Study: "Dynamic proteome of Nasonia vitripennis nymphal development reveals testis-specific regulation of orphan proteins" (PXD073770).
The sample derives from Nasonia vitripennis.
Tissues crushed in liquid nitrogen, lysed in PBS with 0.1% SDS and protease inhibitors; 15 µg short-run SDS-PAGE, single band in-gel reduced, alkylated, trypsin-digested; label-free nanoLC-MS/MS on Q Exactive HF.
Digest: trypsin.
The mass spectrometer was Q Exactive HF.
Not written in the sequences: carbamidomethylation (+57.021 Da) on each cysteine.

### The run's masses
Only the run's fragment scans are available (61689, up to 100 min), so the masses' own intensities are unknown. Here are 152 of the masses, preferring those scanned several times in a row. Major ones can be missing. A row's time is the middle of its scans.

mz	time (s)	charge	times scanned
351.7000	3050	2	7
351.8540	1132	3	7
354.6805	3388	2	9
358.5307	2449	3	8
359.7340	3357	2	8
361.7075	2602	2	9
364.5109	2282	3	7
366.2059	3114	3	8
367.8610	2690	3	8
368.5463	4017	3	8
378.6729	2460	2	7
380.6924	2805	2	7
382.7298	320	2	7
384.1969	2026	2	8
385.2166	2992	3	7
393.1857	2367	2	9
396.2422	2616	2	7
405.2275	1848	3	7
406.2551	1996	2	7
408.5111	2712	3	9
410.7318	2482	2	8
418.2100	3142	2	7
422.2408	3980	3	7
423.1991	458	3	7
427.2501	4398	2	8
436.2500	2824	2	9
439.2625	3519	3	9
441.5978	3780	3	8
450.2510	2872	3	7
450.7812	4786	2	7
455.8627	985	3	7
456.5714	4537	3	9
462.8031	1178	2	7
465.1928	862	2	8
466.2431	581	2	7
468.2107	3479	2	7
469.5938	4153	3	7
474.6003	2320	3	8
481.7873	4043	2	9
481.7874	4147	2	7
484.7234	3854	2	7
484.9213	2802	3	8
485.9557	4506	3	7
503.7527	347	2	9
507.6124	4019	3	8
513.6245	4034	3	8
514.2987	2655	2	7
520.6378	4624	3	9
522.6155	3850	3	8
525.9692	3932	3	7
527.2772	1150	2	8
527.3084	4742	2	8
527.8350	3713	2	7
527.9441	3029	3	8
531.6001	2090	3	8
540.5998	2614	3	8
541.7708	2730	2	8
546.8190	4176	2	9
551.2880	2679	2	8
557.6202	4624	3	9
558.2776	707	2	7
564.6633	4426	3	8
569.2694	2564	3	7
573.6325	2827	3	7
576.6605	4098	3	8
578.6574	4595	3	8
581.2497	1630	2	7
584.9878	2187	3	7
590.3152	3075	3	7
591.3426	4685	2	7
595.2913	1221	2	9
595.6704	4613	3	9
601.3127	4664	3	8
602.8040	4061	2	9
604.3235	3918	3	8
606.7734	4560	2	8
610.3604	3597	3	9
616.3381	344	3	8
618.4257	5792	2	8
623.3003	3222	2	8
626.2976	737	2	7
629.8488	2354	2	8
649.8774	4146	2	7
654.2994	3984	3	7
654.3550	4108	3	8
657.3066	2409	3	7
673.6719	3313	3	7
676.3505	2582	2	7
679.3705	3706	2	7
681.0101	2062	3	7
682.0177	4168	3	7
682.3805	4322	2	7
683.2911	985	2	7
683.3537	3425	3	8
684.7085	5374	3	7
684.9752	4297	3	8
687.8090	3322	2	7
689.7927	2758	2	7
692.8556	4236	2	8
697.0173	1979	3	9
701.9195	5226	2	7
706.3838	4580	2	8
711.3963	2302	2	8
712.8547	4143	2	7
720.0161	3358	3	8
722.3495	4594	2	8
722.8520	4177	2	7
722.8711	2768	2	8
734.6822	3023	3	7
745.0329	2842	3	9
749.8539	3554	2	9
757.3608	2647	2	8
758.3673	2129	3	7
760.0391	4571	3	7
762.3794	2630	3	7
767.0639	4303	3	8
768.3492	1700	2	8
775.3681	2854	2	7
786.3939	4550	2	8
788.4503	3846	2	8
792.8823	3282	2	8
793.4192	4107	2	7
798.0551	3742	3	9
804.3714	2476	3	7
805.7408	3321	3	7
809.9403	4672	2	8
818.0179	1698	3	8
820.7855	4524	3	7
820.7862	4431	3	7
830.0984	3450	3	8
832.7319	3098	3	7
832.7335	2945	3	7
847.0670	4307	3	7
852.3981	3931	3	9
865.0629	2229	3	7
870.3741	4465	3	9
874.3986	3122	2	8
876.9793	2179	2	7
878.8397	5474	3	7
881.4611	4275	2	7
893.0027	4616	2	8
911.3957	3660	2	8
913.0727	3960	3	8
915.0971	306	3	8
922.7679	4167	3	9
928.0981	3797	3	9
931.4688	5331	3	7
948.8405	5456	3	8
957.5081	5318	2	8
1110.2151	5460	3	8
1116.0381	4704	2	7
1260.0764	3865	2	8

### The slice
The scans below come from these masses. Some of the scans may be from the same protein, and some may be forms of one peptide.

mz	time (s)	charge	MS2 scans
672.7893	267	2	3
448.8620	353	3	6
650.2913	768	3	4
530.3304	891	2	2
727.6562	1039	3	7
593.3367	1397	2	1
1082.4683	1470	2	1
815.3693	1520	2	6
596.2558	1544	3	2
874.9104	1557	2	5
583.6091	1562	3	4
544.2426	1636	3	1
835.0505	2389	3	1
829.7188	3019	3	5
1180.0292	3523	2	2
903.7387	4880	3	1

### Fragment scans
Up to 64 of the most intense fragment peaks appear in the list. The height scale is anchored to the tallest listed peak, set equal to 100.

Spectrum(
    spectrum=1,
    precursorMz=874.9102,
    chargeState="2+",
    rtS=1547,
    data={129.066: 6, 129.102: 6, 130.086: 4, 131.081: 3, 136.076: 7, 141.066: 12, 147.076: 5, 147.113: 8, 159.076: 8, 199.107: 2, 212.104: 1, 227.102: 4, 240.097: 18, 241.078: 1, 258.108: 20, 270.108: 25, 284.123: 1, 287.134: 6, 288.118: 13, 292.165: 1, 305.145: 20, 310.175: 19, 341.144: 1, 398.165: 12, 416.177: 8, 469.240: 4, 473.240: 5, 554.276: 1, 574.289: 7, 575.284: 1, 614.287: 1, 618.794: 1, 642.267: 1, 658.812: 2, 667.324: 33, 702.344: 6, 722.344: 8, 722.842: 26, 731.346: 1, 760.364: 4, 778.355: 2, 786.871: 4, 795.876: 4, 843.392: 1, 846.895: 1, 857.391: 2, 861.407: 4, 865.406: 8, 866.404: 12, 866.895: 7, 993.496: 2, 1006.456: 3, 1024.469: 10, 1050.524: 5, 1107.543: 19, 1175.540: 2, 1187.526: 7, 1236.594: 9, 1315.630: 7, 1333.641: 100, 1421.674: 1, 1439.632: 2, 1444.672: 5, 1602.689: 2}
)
Sequence: GTEQPEGGKYQTYYK (99%)
Source protein: Uncharacterized protein (A0A7M7G0T6)
Annotation: 147.113: y1, 310.175: y2, 473.240: y3, 574.289: y4, 702.344: y5, 865.406: y6, 993.496: y7, 1050.524: y8, 1107.543: y9, 554.276: y9^2, 1236.594: y10, 618.794: y10^2, 1333.641: y11, 667.324: y11^2, 731.346: y12^2, 795.876: y13^2, 159.076: b2, 288.118: b3, 416.177: b4, 642.267: b6, 1175.540: b11, 1439.632: b13, 1602.689: b14, 129.102: y1-18, 130.086: y1-17, 292.165: y2-18, 1315.630: y11-18, 658.812: y11-17^2, 1444.672: y12-17, 722.344: y12-18^2, 722.842: y12-17^2, 786.871: y13-18^2, 141.066: b2-18, 270.108: b3-18, 398.165: b4-18, 131.081: a2, 866.404: p-17^2, 199.107: PE-28 internal, 227.102: PE internal, 240.097: EQ-18 internal, 258.108: EQ internal, 284.123: PEG internal, 341.144: PEGG internal, 469.240: PEGGK internal, 136.076: imm Y

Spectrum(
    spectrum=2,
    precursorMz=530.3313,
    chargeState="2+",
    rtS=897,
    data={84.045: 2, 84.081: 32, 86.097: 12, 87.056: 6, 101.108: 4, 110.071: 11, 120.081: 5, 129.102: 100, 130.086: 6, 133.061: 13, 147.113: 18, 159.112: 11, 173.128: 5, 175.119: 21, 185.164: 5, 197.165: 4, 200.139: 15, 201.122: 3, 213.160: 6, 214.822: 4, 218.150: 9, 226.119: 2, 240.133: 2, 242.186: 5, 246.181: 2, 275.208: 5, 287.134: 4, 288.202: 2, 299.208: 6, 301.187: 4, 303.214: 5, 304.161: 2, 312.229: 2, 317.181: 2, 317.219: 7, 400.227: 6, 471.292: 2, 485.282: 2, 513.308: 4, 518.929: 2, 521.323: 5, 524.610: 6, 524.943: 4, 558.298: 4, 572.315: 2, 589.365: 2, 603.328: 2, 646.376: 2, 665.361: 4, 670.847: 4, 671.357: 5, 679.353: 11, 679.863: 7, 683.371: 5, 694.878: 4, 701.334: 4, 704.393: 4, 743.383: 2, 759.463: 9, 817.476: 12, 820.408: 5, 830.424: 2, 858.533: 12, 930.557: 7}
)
Sequence: no peptide assigned

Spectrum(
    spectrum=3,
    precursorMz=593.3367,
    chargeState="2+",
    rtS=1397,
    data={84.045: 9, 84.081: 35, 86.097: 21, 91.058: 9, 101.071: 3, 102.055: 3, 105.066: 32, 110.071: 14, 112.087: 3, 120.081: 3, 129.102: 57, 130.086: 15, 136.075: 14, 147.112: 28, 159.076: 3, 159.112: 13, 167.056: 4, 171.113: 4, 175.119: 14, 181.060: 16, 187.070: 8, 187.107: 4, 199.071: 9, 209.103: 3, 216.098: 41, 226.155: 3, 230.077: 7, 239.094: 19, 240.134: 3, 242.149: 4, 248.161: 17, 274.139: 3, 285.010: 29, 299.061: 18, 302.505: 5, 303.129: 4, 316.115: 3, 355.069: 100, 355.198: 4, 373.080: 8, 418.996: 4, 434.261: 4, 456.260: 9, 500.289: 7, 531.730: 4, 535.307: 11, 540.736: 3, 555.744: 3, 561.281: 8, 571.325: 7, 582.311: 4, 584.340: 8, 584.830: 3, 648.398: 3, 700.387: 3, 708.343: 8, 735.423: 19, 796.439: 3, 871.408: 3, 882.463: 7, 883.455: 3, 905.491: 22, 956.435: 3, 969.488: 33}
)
Sequence: KTQHSTLSRK (60%) or none of these (40%)
Source protein: t-SNARE coiled-coil homology domain-containing protein (A0A7M7M1X5), if the peptide is right
Annotation: 147.112: y1, 582.311: b5, 796.439: b7, 883.455: b8, 129.102: y1-18, 130.086: y1-17, 584.340: p-18^2, 584.830: p-17^2, 84.045: imm Q-17, 84.081: imm K-17, 86.097: imm L/I, 101.071: imm Q, 110.071: imm H, 112.087: imm R-17
Probable co-eluting peptide: SQSM[Oxidation]SLTSVTK, 2+, precursor 592.79. Ions: 216.098: b2, 248.161: y2, 303.129: b3, 434.261: y4, 535.307: y5, 648.398: y6, 735.423: y7, 882.463: y8, 969.488: y9

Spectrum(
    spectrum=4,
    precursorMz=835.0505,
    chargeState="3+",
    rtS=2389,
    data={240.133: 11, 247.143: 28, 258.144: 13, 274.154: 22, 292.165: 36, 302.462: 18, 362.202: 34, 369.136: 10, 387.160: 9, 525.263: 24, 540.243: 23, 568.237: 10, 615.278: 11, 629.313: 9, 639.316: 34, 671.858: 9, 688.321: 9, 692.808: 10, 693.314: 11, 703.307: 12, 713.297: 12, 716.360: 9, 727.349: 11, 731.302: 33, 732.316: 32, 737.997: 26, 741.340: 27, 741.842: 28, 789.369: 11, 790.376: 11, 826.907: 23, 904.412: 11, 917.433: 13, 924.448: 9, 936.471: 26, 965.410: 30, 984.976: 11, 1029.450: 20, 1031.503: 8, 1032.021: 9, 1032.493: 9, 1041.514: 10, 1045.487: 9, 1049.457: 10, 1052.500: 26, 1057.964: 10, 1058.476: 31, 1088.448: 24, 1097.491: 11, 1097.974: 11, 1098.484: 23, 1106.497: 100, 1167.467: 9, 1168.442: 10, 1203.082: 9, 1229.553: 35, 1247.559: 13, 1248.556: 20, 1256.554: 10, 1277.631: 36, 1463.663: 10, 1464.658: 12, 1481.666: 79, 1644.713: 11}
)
Sequence: KYPGSYYYPHW[Oxidation]QQTYYSQK (90%)
Source protein: Uncharacterized protein (A0A7M7G0T6)
Annotation: 362.202: y3, 525.263: y4, 688.321: y5, 789.369: y6, 917.433: y7, 1045.487: y8, 1247.559: y9, 692.808: y10^2, 1481.666: y11, 741.340: y11^2, 1644.713: y12, 904.412: y13^2, 1029.450: y15^2, 1057.964: y16^2, 1106.497: y17^2, 737.997: y17^3, 292.165: b2, 1256.554: b10, 258.144: y2-17, 1229.553: y9-18, 615.278: y9-18^2, 1463.663: y11-18, 1464.658: y11-17, 1049.457: y16-17^2, 1097.491: y17-18^2, 1097.974: y17-17^2, 274.154: b2-18, 568.237: PGSYY internal, 731.302: PGSYYY internal, 693.314: y10^2 isotope, 741.842: y11^2 isotope, 1098.484: y17-17^2 isotope, 1248.556: y9 isotope

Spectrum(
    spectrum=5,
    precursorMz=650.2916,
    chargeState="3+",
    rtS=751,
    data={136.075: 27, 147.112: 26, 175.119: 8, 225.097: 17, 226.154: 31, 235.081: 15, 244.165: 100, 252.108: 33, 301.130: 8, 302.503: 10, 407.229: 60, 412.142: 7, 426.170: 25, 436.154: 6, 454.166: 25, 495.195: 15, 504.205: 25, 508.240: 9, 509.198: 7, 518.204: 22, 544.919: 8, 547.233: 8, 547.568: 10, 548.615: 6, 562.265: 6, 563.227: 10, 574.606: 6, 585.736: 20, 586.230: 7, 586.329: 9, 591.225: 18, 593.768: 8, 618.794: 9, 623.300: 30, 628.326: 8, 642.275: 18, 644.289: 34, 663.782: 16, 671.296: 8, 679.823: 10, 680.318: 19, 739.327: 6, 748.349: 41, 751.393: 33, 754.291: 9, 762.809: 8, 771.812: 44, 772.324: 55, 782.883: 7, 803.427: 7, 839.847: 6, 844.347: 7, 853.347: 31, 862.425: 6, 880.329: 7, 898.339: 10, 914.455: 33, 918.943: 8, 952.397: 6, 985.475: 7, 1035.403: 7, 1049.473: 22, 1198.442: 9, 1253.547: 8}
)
Sequence: GGDSHHYGSHYKTDYPK (99%)
Source protein: Uncharacterized protein (A0A7M7G0T6)
Annotation: 147.112: y1, 244.165: y2, 407.229: y3, 623.300: y5, 751.393: y6, 914.455: y7, 679.823: y11^2, 748.349: y12^2, 454.166: b5, 591.225: b6, 754.291: b7, 898.339: b9, 1035.403: b10, 518.204: b10^2, 663.782: b12^2, 771.812: b14^2, 853.347: b15^2, 226.154: y2-18, 671.296: y11-17^2, 436.154: b5-18, 880.329: b9-18, 509.198: b10-18^2, 762.809: b14-18^2, 844.347: b15-18^2, 426.170: a5, 563.227: a6, 644.289: p-18^3, 225.097: SH internal, 301.130: HY internal, 508.240: YKTD internal, 136.075: imm Y

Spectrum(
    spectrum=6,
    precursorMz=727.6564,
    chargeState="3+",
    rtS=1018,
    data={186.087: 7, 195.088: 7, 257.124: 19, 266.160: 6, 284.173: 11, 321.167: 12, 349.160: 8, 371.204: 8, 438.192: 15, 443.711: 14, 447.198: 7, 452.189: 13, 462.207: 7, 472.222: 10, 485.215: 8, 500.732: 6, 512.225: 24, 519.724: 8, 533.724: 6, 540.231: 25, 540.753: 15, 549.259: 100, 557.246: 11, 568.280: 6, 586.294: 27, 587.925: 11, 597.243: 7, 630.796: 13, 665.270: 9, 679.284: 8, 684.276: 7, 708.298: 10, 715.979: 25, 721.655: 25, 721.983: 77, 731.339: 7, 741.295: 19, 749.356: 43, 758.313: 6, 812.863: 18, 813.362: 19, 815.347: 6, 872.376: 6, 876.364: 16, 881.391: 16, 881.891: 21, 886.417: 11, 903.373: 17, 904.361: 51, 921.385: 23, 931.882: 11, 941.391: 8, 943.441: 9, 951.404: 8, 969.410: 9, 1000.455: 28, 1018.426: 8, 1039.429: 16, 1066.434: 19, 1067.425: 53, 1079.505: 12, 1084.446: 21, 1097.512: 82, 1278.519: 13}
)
Sequence: QGAYHGSGYYPGGHYSQSHK (99%)
Source protein: Uncharacterized protein (A0A7M7G0T6)
Annotation: 284.173: y2, 371.204: y3, 586.294: y5, 749.356: y6, 886.417: y7, 443.711: y7^2, 943.441: y8, 472.222: y8^2, 1000.455: y9, 500.732: y9^2, 1097.512: y10, 549.259: y10^2, 630.796: y11^2, 812.863: y15^2, 881.391: y16^2, 186.087: b2, 257.124: b3, 557.246: b5, 921.385: b9, 1084.446: b10, 266.160: y2-18, 568.280: y5-18, 731.339: y6-18, 1079.505: y10-18, 872.376: y16-18^2, 597.243: b6-17, 684.276: b7-17, 741.295: b8-17, 903.373: b9-18, 904.361: b9-17, 452.189: b9-18^2, 1066.434: b10-18, 1067.425: b10-17, 533.724: b10-18^2, 1278.519: b13-17, 708.298: b14-17^2, 721.655: p-18^3, 721.983: p-17^3, 195.088: HG internal, 349.160: PGGH internal, 512.225: PGGHY internal, 813.362: y15^2 isotope, 881.891: y16^2 isotope

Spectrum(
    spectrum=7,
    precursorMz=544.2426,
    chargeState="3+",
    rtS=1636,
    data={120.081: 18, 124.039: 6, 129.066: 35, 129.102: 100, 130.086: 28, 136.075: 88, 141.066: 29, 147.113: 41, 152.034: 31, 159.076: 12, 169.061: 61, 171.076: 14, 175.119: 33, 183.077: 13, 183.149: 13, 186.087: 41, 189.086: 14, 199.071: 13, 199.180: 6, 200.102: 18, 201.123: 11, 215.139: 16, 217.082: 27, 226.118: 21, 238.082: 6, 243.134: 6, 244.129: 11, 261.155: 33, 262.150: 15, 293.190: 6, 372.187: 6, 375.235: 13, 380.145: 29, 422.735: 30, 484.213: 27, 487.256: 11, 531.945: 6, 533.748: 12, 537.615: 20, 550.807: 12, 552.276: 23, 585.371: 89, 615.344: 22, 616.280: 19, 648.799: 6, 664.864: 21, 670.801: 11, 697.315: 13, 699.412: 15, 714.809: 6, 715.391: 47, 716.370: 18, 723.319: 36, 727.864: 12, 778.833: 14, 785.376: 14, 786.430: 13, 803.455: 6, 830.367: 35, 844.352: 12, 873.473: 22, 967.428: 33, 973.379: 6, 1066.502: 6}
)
Sequence: GQSEYVHN[Deamidated]YYQNK (95%)
Source protein: Uncharacterized protein (A0A7M7G0T6)
Annotation: 147.113: y1, 261.155: y2, 552.276: y4, 830.367: y6, 967.428: y7, 484.213: y7^2, 1066.502: y8, 533.748: y8^2, 723.319: y11^2, 186.087: b2, 129.102: y1-18, 130.086: y1-17, 244.129: y2-17, 372.187: y3-17, 670.801: y10-18^2, 714.809: y11-17^2, 778.833: y12-17^2, 169.061: b2-17, 380.145: SEY internal, 136.075: imm Y

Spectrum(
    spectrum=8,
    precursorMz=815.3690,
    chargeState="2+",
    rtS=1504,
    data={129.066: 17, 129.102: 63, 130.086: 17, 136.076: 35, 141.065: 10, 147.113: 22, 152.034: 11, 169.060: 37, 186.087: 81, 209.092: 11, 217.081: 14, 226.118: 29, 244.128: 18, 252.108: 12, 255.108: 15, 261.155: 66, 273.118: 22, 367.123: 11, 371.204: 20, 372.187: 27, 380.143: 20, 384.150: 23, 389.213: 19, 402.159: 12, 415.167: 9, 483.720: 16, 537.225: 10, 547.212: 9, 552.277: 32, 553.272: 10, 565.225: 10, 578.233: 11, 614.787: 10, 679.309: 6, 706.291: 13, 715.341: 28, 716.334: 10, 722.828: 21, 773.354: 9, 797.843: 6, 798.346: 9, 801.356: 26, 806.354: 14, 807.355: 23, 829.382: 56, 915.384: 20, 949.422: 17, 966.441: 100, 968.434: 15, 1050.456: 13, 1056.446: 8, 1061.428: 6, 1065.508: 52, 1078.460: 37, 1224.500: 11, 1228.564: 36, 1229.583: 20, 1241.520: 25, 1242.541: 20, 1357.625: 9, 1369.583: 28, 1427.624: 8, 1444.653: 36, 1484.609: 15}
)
Relative to scan 7, this peptide measures about 0.98 Da lighter. Shared peaks include that scan's b2, y1, y2 and y4. Moved by the same mass, divided by the ion's charge: scan 7's y6 to 829.382, y7 to 966.441, y7^2 to 483.720, y8 to 1065.508, y11^2 to 722.828.
Sequence: GQSEYVHNYYQNK (99%)
Source protein: Uncharacterized protein (A0A7M7G0T6)
Annotation: 147.113: y1, 261.155: y2, 389.213: y3, 552.277: y4, 715.341: y5, 829.382: y6, 966.441: y7, 483.720: y7^2, 1065.508: y8, 1228.564: y9, 614.787: y9^2, 1357.625: y10, 679.309: y10^2, 1444.653: y11, 722.828: y11^2, 186.087: b2, 273.118: b3, 402.159: b4, 565.225: b5, 801.356: b7, 915.384: b8, 1078.460: b9, 1241.520: b10, 1369.583: b11, 129.102: y1-18, 130.086: y1-17, 244.128: y2-17, 371.204: y3-18, 372.187: y3-17, 949.422: y7-17, 1427.624: y11-17, 169.060: b2-17, 255.108: b3-18, 384.150: b4-18, 547.212: b5-18, 1061.428: b9-17, 1224.500: b10-17, 773.354: a7, 1050.456: a9, 806.354: p-18^2, 217.081: SE internal, 252.108: HN internal, 380.143: SEY internal, 578.233: HNYY internal, 136.076: imm Y

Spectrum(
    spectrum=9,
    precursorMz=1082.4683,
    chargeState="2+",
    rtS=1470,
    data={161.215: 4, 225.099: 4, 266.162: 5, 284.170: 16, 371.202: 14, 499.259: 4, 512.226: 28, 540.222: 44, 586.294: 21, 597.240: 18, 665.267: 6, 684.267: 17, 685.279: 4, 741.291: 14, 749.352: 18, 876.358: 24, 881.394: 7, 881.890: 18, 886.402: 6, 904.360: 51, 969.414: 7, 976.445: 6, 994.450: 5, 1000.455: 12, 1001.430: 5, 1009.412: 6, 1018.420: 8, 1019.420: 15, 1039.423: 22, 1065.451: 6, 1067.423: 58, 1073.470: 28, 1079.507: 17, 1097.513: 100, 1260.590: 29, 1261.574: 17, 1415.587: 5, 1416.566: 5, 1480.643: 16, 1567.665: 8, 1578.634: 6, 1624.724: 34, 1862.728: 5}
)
Against scan 6, this peptide measures about 17.03 Da lighter. Recurring here: scan 6's y2, y3, y5, y6, y7, y9, y10 and y16^2. Shifted by that mass: scan 6's b5 to 540.222, b9 to 904.360, b10 to 1067.423.
Sequence: [Gln->pyro-Glu]-QGAYHGSGYYPGGHYSQSHK (99%)
Source protein: Uncharacterized protein (A0A7M7G0T6)
Annotation: 284.170: y2, 371.202: y3, 499.259: y4, 586.294: y5, 749.352: y6, 886.402: y7, 1000.455: y9, 1097.513: y10, 1260.590: y11, 1480.643: y13, 1567.665: y14, 1624.724: y15, 881.394: y16^2, 540.222: b5, 597.240: b6, 684.267: b7, 741.291: b8, 904.360: b9, 1067.423: b10, 1415.587: b14, 1578.634: b15, 1009.412: b19^2, 266.162: y2-18, 1079.507: y10-18, 1018.420: y19-17^2, 1862.728: b18-18, 512.226: a5, 876.358: a9, 1039.423: a10, 1073.470: p-18^2, 225.099: SH internal

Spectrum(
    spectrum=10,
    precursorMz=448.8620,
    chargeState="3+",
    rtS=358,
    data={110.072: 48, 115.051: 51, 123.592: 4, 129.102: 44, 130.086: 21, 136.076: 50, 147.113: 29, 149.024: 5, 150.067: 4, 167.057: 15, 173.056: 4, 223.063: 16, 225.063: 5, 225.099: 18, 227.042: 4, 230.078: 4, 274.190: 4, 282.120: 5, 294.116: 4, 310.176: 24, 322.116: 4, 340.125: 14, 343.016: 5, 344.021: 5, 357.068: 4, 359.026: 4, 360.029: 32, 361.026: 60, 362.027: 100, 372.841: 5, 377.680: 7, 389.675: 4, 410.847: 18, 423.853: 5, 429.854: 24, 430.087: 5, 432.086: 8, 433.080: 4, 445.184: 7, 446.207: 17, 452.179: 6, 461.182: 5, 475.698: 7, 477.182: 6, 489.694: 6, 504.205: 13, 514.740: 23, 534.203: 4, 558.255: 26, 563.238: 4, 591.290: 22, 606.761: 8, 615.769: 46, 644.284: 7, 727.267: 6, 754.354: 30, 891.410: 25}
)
Relative to scan 5, the neutral mass is about 604.29 Da lighter. The peaks in common include scan 5's y1. Shifted by that mass, divided by the ion's charge: scan 5's y11^2 to 377.680 (y6^2 here), y12^2 to 446.207 (y7^2 here).
Sequence: GGDSHHYGSHYK (99%)
Source protein: Uncharacterized protein (A0A7M7G0T6)
Annotation: 147.113: y1, 310.176: y2, 591.290: y5, 754.354: y6, 377.680: y6^2, 891.410: y7, 446.207: y7^2, 514.740: y8^2, 558.255: y9^2, 615.769: y10^2, 410.847: y10^3, 644.284: y11^2, 429.854: y11^3, 115.051: b2, 230.078: b3, 129.102: y1-18, 130.086: y1-17, 606.761: y10-18^2, 173.056: GD internal, 225.099: SH internal, 282.120: GSH internal, 322.116: DSH-18 internal, 340.125: DSH internal, 445.184: HYGS internal, 477.182: DSHH internal, 110.072: imm H, 136.076: imm Y

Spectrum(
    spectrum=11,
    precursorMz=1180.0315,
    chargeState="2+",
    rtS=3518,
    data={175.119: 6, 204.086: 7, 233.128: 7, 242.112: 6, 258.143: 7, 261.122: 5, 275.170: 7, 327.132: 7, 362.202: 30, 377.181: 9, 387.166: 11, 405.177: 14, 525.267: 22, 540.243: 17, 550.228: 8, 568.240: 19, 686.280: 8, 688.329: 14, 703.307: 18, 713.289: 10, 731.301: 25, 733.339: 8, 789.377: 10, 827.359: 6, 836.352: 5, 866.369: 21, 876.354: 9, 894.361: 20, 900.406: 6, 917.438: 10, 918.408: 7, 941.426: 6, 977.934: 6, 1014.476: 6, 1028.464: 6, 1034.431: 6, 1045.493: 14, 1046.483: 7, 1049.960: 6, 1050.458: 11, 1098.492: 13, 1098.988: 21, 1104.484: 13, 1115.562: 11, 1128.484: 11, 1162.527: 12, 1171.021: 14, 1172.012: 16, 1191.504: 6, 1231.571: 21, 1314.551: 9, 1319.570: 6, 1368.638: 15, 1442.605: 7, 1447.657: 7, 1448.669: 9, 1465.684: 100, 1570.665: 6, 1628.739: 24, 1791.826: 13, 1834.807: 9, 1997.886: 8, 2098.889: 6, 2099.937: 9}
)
Relative to scan 4, the neutral mass is about 144.08 Da lighter. Recurring here: scan 4's y3, y4, y5, y6, y7 and y8.
Sequence: YPGSYYYPHWQQTYYSQK (99%)
Source protein: Uncharacterized protein (A0A7M7G0T6)
Annotation: 275.170: y2, 362.202: y3, 525.267: y4, 688.329: y5, 789.377: y6, 917.438: y7, 1045.493: y8, 1231.571: y9, 1368.638: y10, 1465.684: y11, 733.339: y11^2, 1628.739: y12, 1791.826: y13, 977.934: y14^2, 2098.889: y16, 1049.960: y16^2, 1098.492: y17^2, 261.122: b2, 405.177: b4, 568.240: b5, 731.301: b6, 894.361: b7, 1128.484: b9, 1314.551: b10, 1442.605: b11, 1570.665: b12, 836.352: b13^2, 1834.807: b14, 258.143: y2-17, 900.406: y7-17, 1028.464: y8-17, 1447.657: y11-18, 1448.669: y11-17, 387.166: b4-18, 550.228: b5-18, 713.289: b6-18, 876.354: b7-18, 827.359: b13-18^2, 1034.431: b16-17^2, 233.128: a2, 377.181: a4, 540.243: a5, 703.307: a6, 866.369: a7, 1171.021: p-18^2, 242.112: PGS internal, 327.132: YY internal, 1050.458: y16^2 isotope, 1098.988: y17^2 isotope

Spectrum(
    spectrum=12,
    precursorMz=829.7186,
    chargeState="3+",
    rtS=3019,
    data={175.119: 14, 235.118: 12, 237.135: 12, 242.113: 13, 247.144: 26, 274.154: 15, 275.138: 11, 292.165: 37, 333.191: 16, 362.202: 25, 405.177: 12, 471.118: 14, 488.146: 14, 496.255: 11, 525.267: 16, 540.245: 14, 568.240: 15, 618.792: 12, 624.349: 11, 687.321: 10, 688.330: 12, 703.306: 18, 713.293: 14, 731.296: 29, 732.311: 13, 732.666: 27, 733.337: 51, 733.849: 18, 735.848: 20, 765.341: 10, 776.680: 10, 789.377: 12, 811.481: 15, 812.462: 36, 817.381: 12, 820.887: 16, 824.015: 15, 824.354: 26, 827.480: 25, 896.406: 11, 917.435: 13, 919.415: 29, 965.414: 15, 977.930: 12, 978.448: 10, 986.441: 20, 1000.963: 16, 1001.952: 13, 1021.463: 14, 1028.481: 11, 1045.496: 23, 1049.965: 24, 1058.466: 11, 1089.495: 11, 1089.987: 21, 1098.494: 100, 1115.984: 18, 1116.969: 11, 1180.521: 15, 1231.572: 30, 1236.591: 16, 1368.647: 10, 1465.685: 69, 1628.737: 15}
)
Against scan 4, the neutral mass is about 16.00 Da lighter. Recurring here: that scan's b2, y3, y4, y5, y6, y7 and y8. Moved by the same mass, divided by the ion's charge: scan 4's y9 to 1231.572, y11 to 1465.685, y11^2 to 733.337, y12 to 1628.737, y13^2 to 896.406.
Sequence: KYPGSYYYPHWQQTYYSQK (99%)
Source protein: Uncharacterized protein (A0A7M7G0T6)
Annotation: 362.202: y3, 525.267: y4, 688.330: y5, 789.377: y6, 917.435: y7, 1045.496: y8, 1231.572: y9, 1465.685: y11, 733.337: y11^2, 1628.737: y12, 896.406: y13^2, 977.930: y14^2, 1021.463: y15^2, 1049.965: y16^2, 1098.494: y17^2, 732.666: y17^3, 292.165: b2, 1089.495: y17-18^2, 1089.987: y17-17^2, 274.154: b2-18, 275.138: b2-17, 235.118: PH internal, 242.113: PGS internal, 405.177: YPGS internal, 568.240: PGSYY internal

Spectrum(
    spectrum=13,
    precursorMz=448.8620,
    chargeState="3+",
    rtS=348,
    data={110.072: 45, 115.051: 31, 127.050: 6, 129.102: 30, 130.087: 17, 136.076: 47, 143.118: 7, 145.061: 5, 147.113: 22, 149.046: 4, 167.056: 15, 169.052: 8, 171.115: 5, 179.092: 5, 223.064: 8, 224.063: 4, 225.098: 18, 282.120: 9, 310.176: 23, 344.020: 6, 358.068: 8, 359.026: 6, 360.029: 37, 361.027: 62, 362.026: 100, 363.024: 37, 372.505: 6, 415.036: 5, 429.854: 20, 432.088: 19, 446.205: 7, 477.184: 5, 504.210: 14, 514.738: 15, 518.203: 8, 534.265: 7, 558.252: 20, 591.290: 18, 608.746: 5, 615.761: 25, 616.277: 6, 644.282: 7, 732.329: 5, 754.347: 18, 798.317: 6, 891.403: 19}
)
The same precursor as scan 10 and at about the same time. Recurring here: that scan's y6, y7, y7^2, y8^2, y9^2, y10^2, y11^2 and y11^3.
Sequence: GGDSHHYGSHYK (99%)
Source protein: Uncharacterized protein (A0A7M7G0T6)
Annotation: 147.113: y1, 310.176: y2, 534.265: y4, 591.290: y5, 754.347: y6, 891.403: y7, 446.205: y7^2, 514.738: y8^2, 558.252: y9^2, 372.505: y9^3, 615.761: y10^2, 644.282: y11^2, 429.854: y11^3, 115.051: b2, 518.203: b10^2, 129.102: y1-18, 130.087: y1-17, 127.050: GS-18 internal, 145.061: GS internal, 225.098: SH internal, 282.120: GSH internal, 477.184: DSHH internal, 110.072: imm H, 136.076: imm Y

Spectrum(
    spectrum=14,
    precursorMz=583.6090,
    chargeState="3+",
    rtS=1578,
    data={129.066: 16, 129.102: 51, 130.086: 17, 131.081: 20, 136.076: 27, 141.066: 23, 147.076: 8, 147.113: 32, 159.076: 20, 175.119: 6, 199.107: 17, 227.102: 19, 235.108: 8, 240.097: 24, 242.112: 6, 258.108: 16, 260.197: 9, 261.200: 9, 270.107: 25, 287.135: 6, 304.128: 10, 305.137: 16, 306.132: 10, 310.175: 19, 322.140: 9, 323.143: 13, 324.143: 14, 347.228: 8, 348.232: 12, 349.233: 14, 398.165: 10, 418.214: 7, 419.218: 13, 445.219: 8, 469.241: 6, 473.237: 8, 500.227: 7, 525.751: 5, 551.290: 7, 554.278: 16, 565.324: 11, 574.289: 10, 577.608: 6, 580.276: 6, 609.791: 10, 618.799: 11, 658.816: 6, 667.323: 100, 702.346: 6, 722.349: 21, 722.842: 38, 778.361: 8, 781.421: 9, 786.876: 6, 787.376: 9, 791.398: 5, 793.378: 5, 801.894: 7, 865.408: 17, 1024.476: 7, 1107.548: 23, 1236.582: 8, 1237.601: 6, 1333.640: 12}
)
The same neutral mass as scan 1, in a different charge state. Shared peaks include scan 1's y5, y6, y9, y9^2, y10, y10^2, y11 and y11^2.
Sequence: GTEQPEGGKYQTYYK (99%)
Source protein: Uncharacterized protein (A0A7M7G0T6)
Annotation: 147.113: y1, 310.175: y2, 473.237: y3, 574.289: y4, 702.346: y5, 865.408: y6, 1107.548: y9, 554.278: y9^2, 1236.582: y10, 618.799: y10^2, 1333.640: y11, 667.323: y11^2, 159.076: b2, 129.102: y1-18, 130.086: y1-17, 147.076: y2-17^2, 609.791: y10-18^2, 658.816: y11-17^2, 722.349: y12-18^2, 722.842: y12-17^2, 786.876: y13-18^2, 141.066: b2-18, 270.107: b3-18, 398.165: b4-18, 131.081: a2, 577.608: p-18^3, 199.107: PE-28 internal, 227.102: PE internal, 240.097: EQ-18 internal, 258.108: EQ internal, 469.241: PEGGK internal, 136.076: imm Y, 787.376: y13-18^2 isotope

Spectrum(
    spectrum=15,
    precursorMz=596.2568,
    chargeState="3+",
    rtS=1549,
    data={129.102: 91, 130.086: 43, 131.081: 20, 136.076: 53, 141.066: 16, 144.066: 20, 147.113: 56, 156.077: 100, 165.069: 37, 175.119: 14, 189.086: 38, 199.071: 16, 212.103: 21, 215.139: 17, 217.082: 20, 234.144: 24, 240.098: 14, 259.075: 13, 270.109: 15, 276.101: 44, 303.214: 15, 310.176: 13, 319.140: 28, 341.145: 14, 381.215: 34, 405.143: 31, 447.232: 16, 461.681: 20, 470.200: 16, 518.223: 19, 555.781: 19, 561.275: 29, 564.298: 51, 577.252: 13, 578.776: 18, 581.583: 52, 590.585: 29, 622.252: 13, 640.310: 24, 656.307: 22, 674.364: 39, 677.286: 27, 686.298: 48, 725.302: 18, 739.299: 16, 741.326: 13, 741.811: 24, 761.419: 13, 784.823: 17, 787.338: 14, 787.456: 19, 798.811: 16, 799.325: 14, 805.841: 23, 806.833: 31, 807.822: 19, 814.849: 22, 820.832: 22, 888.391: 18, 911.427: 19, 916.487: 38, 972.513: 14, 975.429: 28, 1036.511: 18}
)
Sequence: GTEQPEGGKYQTYYK with a calcium ion in place of two protons (+37.947 Da) (unlocalised) (40%) or none of these (60%)
Source protein: Uncharacterized protein (A0A7M7G0T6), if the peptide is right
Annotation: 147.113: y1, 310.176: y2, 686.298: y11^2, 814.849: y13^2, 577.252: y14^3, 461.681: b9^2, 739.299: b13^2, 820.832: b14^2, 129.102: y1-18, 130.086: y1-17, 677.286: y11-18^2, 741.326: y12-18^2, 741.811: y12-17^2, 805.841: y13-18^2, 141.066: b2-18, 270.109: b3-18, 131.081: a2, 590.585: p-17^3, 136.076: imm Y

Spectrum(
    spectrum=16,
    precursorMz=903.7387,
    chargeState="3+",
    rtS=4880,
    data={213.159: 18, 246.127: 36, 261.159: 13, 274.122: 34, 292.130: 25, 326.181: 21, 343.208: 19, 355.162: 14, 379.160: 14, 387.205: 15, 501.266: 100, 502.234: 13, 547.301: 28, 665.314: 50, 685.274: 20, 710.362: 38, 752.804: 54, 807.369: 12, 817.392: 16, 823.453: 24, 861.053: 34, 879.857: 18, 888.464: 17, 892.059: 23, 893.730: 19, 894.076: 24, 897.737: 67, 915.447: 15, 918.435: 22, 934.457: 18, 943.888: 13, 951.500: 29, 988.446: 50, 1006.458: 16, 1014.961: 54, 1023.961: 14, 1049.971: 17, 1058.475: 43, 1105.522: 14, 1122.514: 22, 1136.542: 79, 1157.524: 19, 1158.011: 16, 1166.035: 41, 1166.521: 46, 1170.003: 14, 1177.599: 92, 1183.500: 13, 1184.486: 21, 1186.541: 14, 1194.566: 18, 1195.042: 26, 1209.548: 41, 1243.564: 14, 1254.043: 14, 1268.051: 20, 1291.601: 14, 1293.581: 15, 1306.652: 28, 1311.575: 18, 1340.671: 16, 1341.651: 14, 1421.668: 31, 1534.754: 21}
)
Sequence: not identified

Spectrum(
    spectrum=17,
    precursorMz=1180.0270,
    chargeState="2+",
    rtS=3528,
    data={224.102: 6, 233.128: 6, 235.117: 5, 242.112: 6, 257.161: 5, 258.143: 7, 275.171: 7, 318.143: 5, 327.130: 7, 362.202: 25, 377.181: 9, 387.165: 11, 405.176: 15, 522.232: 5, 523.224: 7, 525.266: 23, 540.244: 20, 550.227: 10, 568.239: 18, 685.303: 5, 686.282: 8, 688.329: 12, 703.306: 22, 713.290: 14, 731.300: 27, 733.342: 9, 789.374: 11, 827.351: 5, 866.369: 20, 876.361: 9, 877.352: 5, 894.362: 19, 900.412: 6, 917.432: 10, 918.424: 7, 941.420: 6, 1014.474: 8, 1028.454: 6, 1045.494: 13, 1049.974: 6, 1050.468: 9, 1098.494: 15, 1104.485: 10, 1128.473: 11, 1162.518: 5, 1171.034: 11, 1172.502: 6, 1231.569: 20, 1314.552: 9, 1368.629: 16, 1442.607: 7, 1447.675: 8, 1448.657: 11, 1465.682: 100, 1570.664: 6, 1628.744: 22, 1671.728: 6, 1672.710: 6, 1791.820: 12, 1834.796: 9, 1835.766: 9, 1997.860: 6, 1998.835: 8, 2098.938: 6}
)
Same precursor as scan 11 and at about the same time. Recurring here: that scan's y9, y10, y11, y11^2, y12, y13, y16^2 and y17^2.
Sequence: YPGSYYYPHWQQTYYSQK (99%)
Source protein: Uncharacterized protein (A0A7M7G0T6)
Annotation: 275.171: y2, 362.202: y3, 525.266: y4, 688.329: y5, 789.374: y6, 917.432: y7, 1045.494: y8, 1231.569: y9, 1368.629: y10, 1465.682: y11, 733.342: y11^2, 1628.744: y12, 1791.820: y13, 2098.938: y16, 1049.974: y16^2, 1098.494: y17^2, 318.143: b3, 405.176: b4, 568.239: b5, 731.300: b6, 894.362: b7, 1128.473: b9, 1314.552: b10, 1442.607: b11, 1570.664: b12, 1671.728: b13, 1834.796: b14, 1997.860: b15, 257.161: y2-18, 258.143: y2-17, 900.412: y7-17, 1028.454: y8-17, 1447.675: y11-18, 1448.657: y11-17, 387.165: b4-18, 550.227: b5-18, 713.290: b6-18, 876.361: b7-18, 827.351: b13-18^2, 233.128: a2, 377.181: a4, 540.244: a5, 703.306: a6, 866.369: a7, 224.102: PGS-18 internal, 235.117: PH internal, 242.112: PGS internal, 327.130: YY internal, 1050.468: y16^2 isotope

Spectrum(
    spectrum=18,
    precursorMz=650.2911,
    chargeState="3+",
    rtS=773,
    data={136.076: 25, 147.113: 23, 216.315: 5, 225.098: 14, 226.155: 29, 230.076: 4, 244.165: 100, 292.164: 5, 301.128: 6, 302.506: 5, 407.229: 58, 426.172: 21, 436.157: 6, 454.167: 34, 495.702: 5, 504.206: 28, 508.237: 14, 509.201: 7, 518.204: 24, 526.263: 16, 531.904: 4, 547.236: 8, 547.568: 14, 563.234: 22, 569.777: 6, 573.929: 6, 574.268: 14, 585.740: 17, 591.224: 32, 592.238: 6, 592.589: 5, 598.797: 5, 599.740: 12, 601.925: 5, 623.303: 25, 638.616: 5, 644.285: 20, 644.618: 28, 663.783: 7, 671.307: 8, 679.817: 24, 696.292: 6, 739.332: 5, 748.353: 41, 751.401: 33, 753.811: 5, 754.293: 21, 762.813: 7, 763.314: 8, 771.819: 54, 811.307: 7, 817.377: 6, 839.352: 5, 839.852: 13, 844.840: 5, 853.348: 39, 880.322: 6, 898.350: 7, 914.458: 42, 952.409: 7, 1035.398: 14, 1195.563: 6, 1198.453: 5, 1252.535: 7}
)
Same precursor as scan 5 and at about the same time. The peaks in common include that scan's y1, y2, y3, y5, y6, y7, y11^2 and y12^2.
Sequence: GGDSHHYGSHYKTDYPK (99%)
Source protein: Uncharacterized protein (A0A7M7G0T6)
Annotation: 147.113: y1, 244.165: y2, 407.229: y3, 623.303: y5, 751.401: y6, 914.458: y7, 526.263: y8^2, 569.777: y9^2, 1195.563: y10, 679.817: y11^2, 748.353: y12^2, 573.929: y14^3, 230.076: b3, 454.167: b5, 591.224: b6, 754.293: b7, 811.307: b8, 898.350: b9, 1035.398: b10, 518.204: b10^2, 1198.453: b11, 599.740: b11^2, 663.783: b12^2, 771.819: b14^2, 853.348: b15^2, 226.155: y2-18, 671.307: y11-17^2, 436.157: b5-18, 880.322: b9-18, 509.201: b10-18^2, 762.813: b14-18^2, 763.314: b14-17^2, 844.840: b15-17^2, 426.172: a5, 563.234: a6, 644.285: p-18^3, 644.618: p-17^3, 225.098: SH internal, 292.164: YK internal, 301.128: HY internal, 508.237: YKTD internal, 136.076: imm Y

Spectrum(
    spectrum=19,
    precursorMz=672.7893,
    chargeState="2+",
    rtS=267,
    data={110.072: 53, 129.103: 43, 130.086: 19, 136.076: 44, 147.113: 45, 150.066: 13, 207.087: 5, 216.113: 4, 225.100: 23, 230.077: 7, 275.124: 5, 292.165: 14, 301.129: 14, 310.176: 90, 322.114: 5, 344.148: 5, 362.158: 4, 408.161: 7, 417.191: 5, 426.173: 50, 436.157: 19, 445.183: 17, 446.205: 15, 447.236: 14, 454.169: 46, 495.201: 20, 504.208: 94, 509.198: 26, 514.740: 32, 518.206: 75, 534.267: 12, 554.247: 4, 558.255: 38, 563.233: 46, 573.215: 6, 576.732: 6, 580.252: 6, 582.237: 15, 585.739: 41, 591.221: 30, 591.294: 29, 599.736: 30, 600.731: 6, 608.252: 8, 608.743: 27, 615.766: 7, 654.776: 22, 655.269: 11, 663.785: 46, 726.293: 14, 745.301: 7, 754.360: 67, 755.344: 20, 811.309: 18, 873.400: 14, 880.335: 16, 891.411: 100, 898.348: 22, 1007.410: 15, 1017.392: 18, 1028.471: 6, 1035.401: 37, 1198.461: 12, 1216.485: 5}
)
Same neutral mass as scan 10, in a different charge state, but 2 min earlier. The peaks in common include that scan's y1, y2, y5, y7, y7^2, y8^2, y9^2 and y10^2.
Sequence: GGDSHHYGSHYK (99%)
Source protein: Uncharacterized protein (A0A7M7G0T6)
Annotation: 147.113: y1, 310.176: y2, 447.236: y3, 534.267: y4, 591.294: y5, 891.411: y7, 446.205: y7^2, 1028.471: y8, 514.740: y8^2, 558.255: y9^2, 615.766: y10^2, 230.077: b3, 454.169: b5, 591.221: b6, 811.309: b8, 898.348: b9, 1035.401: b10, 518.206: b10^2, 1198.461: b11, 599.736: b11^2, 129.103: y1-18, 130.086: y1-17, 292.165: y2-18, 873.400: y7-18, 436.157: b5-18, 573.215: b6-18, 880.335: b9-18, 1017.392: b10-18, 509.198: b10-18^2, 426.173: a5, 563.233: a6, 1007.410: a10, 663.785: p-18^2, 207.087: SH-18 internal, 225.100: SH internal, 275.124: HH internal, 301.129: HY internal, 344.148: SHH-18 internal, 362.158: SHH internal, 445.183: HYGS internal, 110.072: imm H, 136.076: imm Y

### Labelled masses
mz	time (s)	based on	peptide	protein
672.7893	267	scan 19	GGDSHHYGSHYK	Uncharacterized protein (A0A7M7G0T6)
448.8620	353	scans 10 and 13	GGDSHHYGSHYK	Uncharacterized protein (A0A7M7G0T6)
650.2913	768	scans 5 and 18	GGDSHHYGSHYKTDYPK	Uncharacterized protein (A0A7M7G0T6)
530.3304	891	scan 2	unlabelled	-
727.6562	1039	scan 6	QGAYHGSGYYPGGHYSQSHK	Uncharacterized protein (A0A7M7G0T6)
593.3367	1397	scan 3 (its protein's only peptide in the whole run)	KTQHSTLSRK (uncertain)	t-SNARE coiled-coil homology domain-containing protein (A0A7M7M1X5), if the peptide is right (rests on one peptide)
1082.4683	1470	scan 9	[Gln->pyro-Glu]-QGAYHGSGYYPGGHYSQSHK	Uncharacterized protein (A0A7M7G0T6)
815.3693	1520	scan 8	GQSEYVHNYYQNK	Uncharacterized protein (A0A7M7G0T6)
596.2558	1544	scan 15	GTEQPEGGKYQTYYK with a calcium ion in place of two protons (+37.947 Da); the site is not settled (only a guess)	Uncharacterized protein (A0A7M7G0T6), if the peptide is right
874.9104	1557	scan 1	GTEQPEGGKYQTYYK	Uncharacterized protein (A0A7M7G0T6)
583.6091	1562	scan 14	GTEQPEGGKYQTYYK	Uncharacterized protein (A0A7M7G0T6)
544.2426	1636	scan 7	GQSEYVHN[Deamidated]YYQNK	Uncharacterized protein (A0A7M7G0T6)
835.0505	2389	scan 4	KYPGSYYYPHW[Oxidation]QQTYYSQK	Uncharacterized protein (A0A7M7G0T6)
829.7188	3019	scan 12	KYPGSYYYPHWQQTYYSQK	Uncharacterized protein (A0A7M7G0T6)
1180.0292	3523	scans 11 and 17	YPGSYYYPHWQQTYYSQK	Uncharacterized protein (A0A7M7G0T6)
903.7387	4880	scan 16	unlabelled	-

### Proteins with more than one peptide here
- Scans 1, 4, 5, 6, 7, 8, 9, 10, 11, 12, 13, 14, 17, 18 and 19: 7 peptides of Uncharacterized protein (A0A7M7G0T6). These scans cover residues 714-749 and 778-825 of its 877 residues. Scan 15 may belong here too.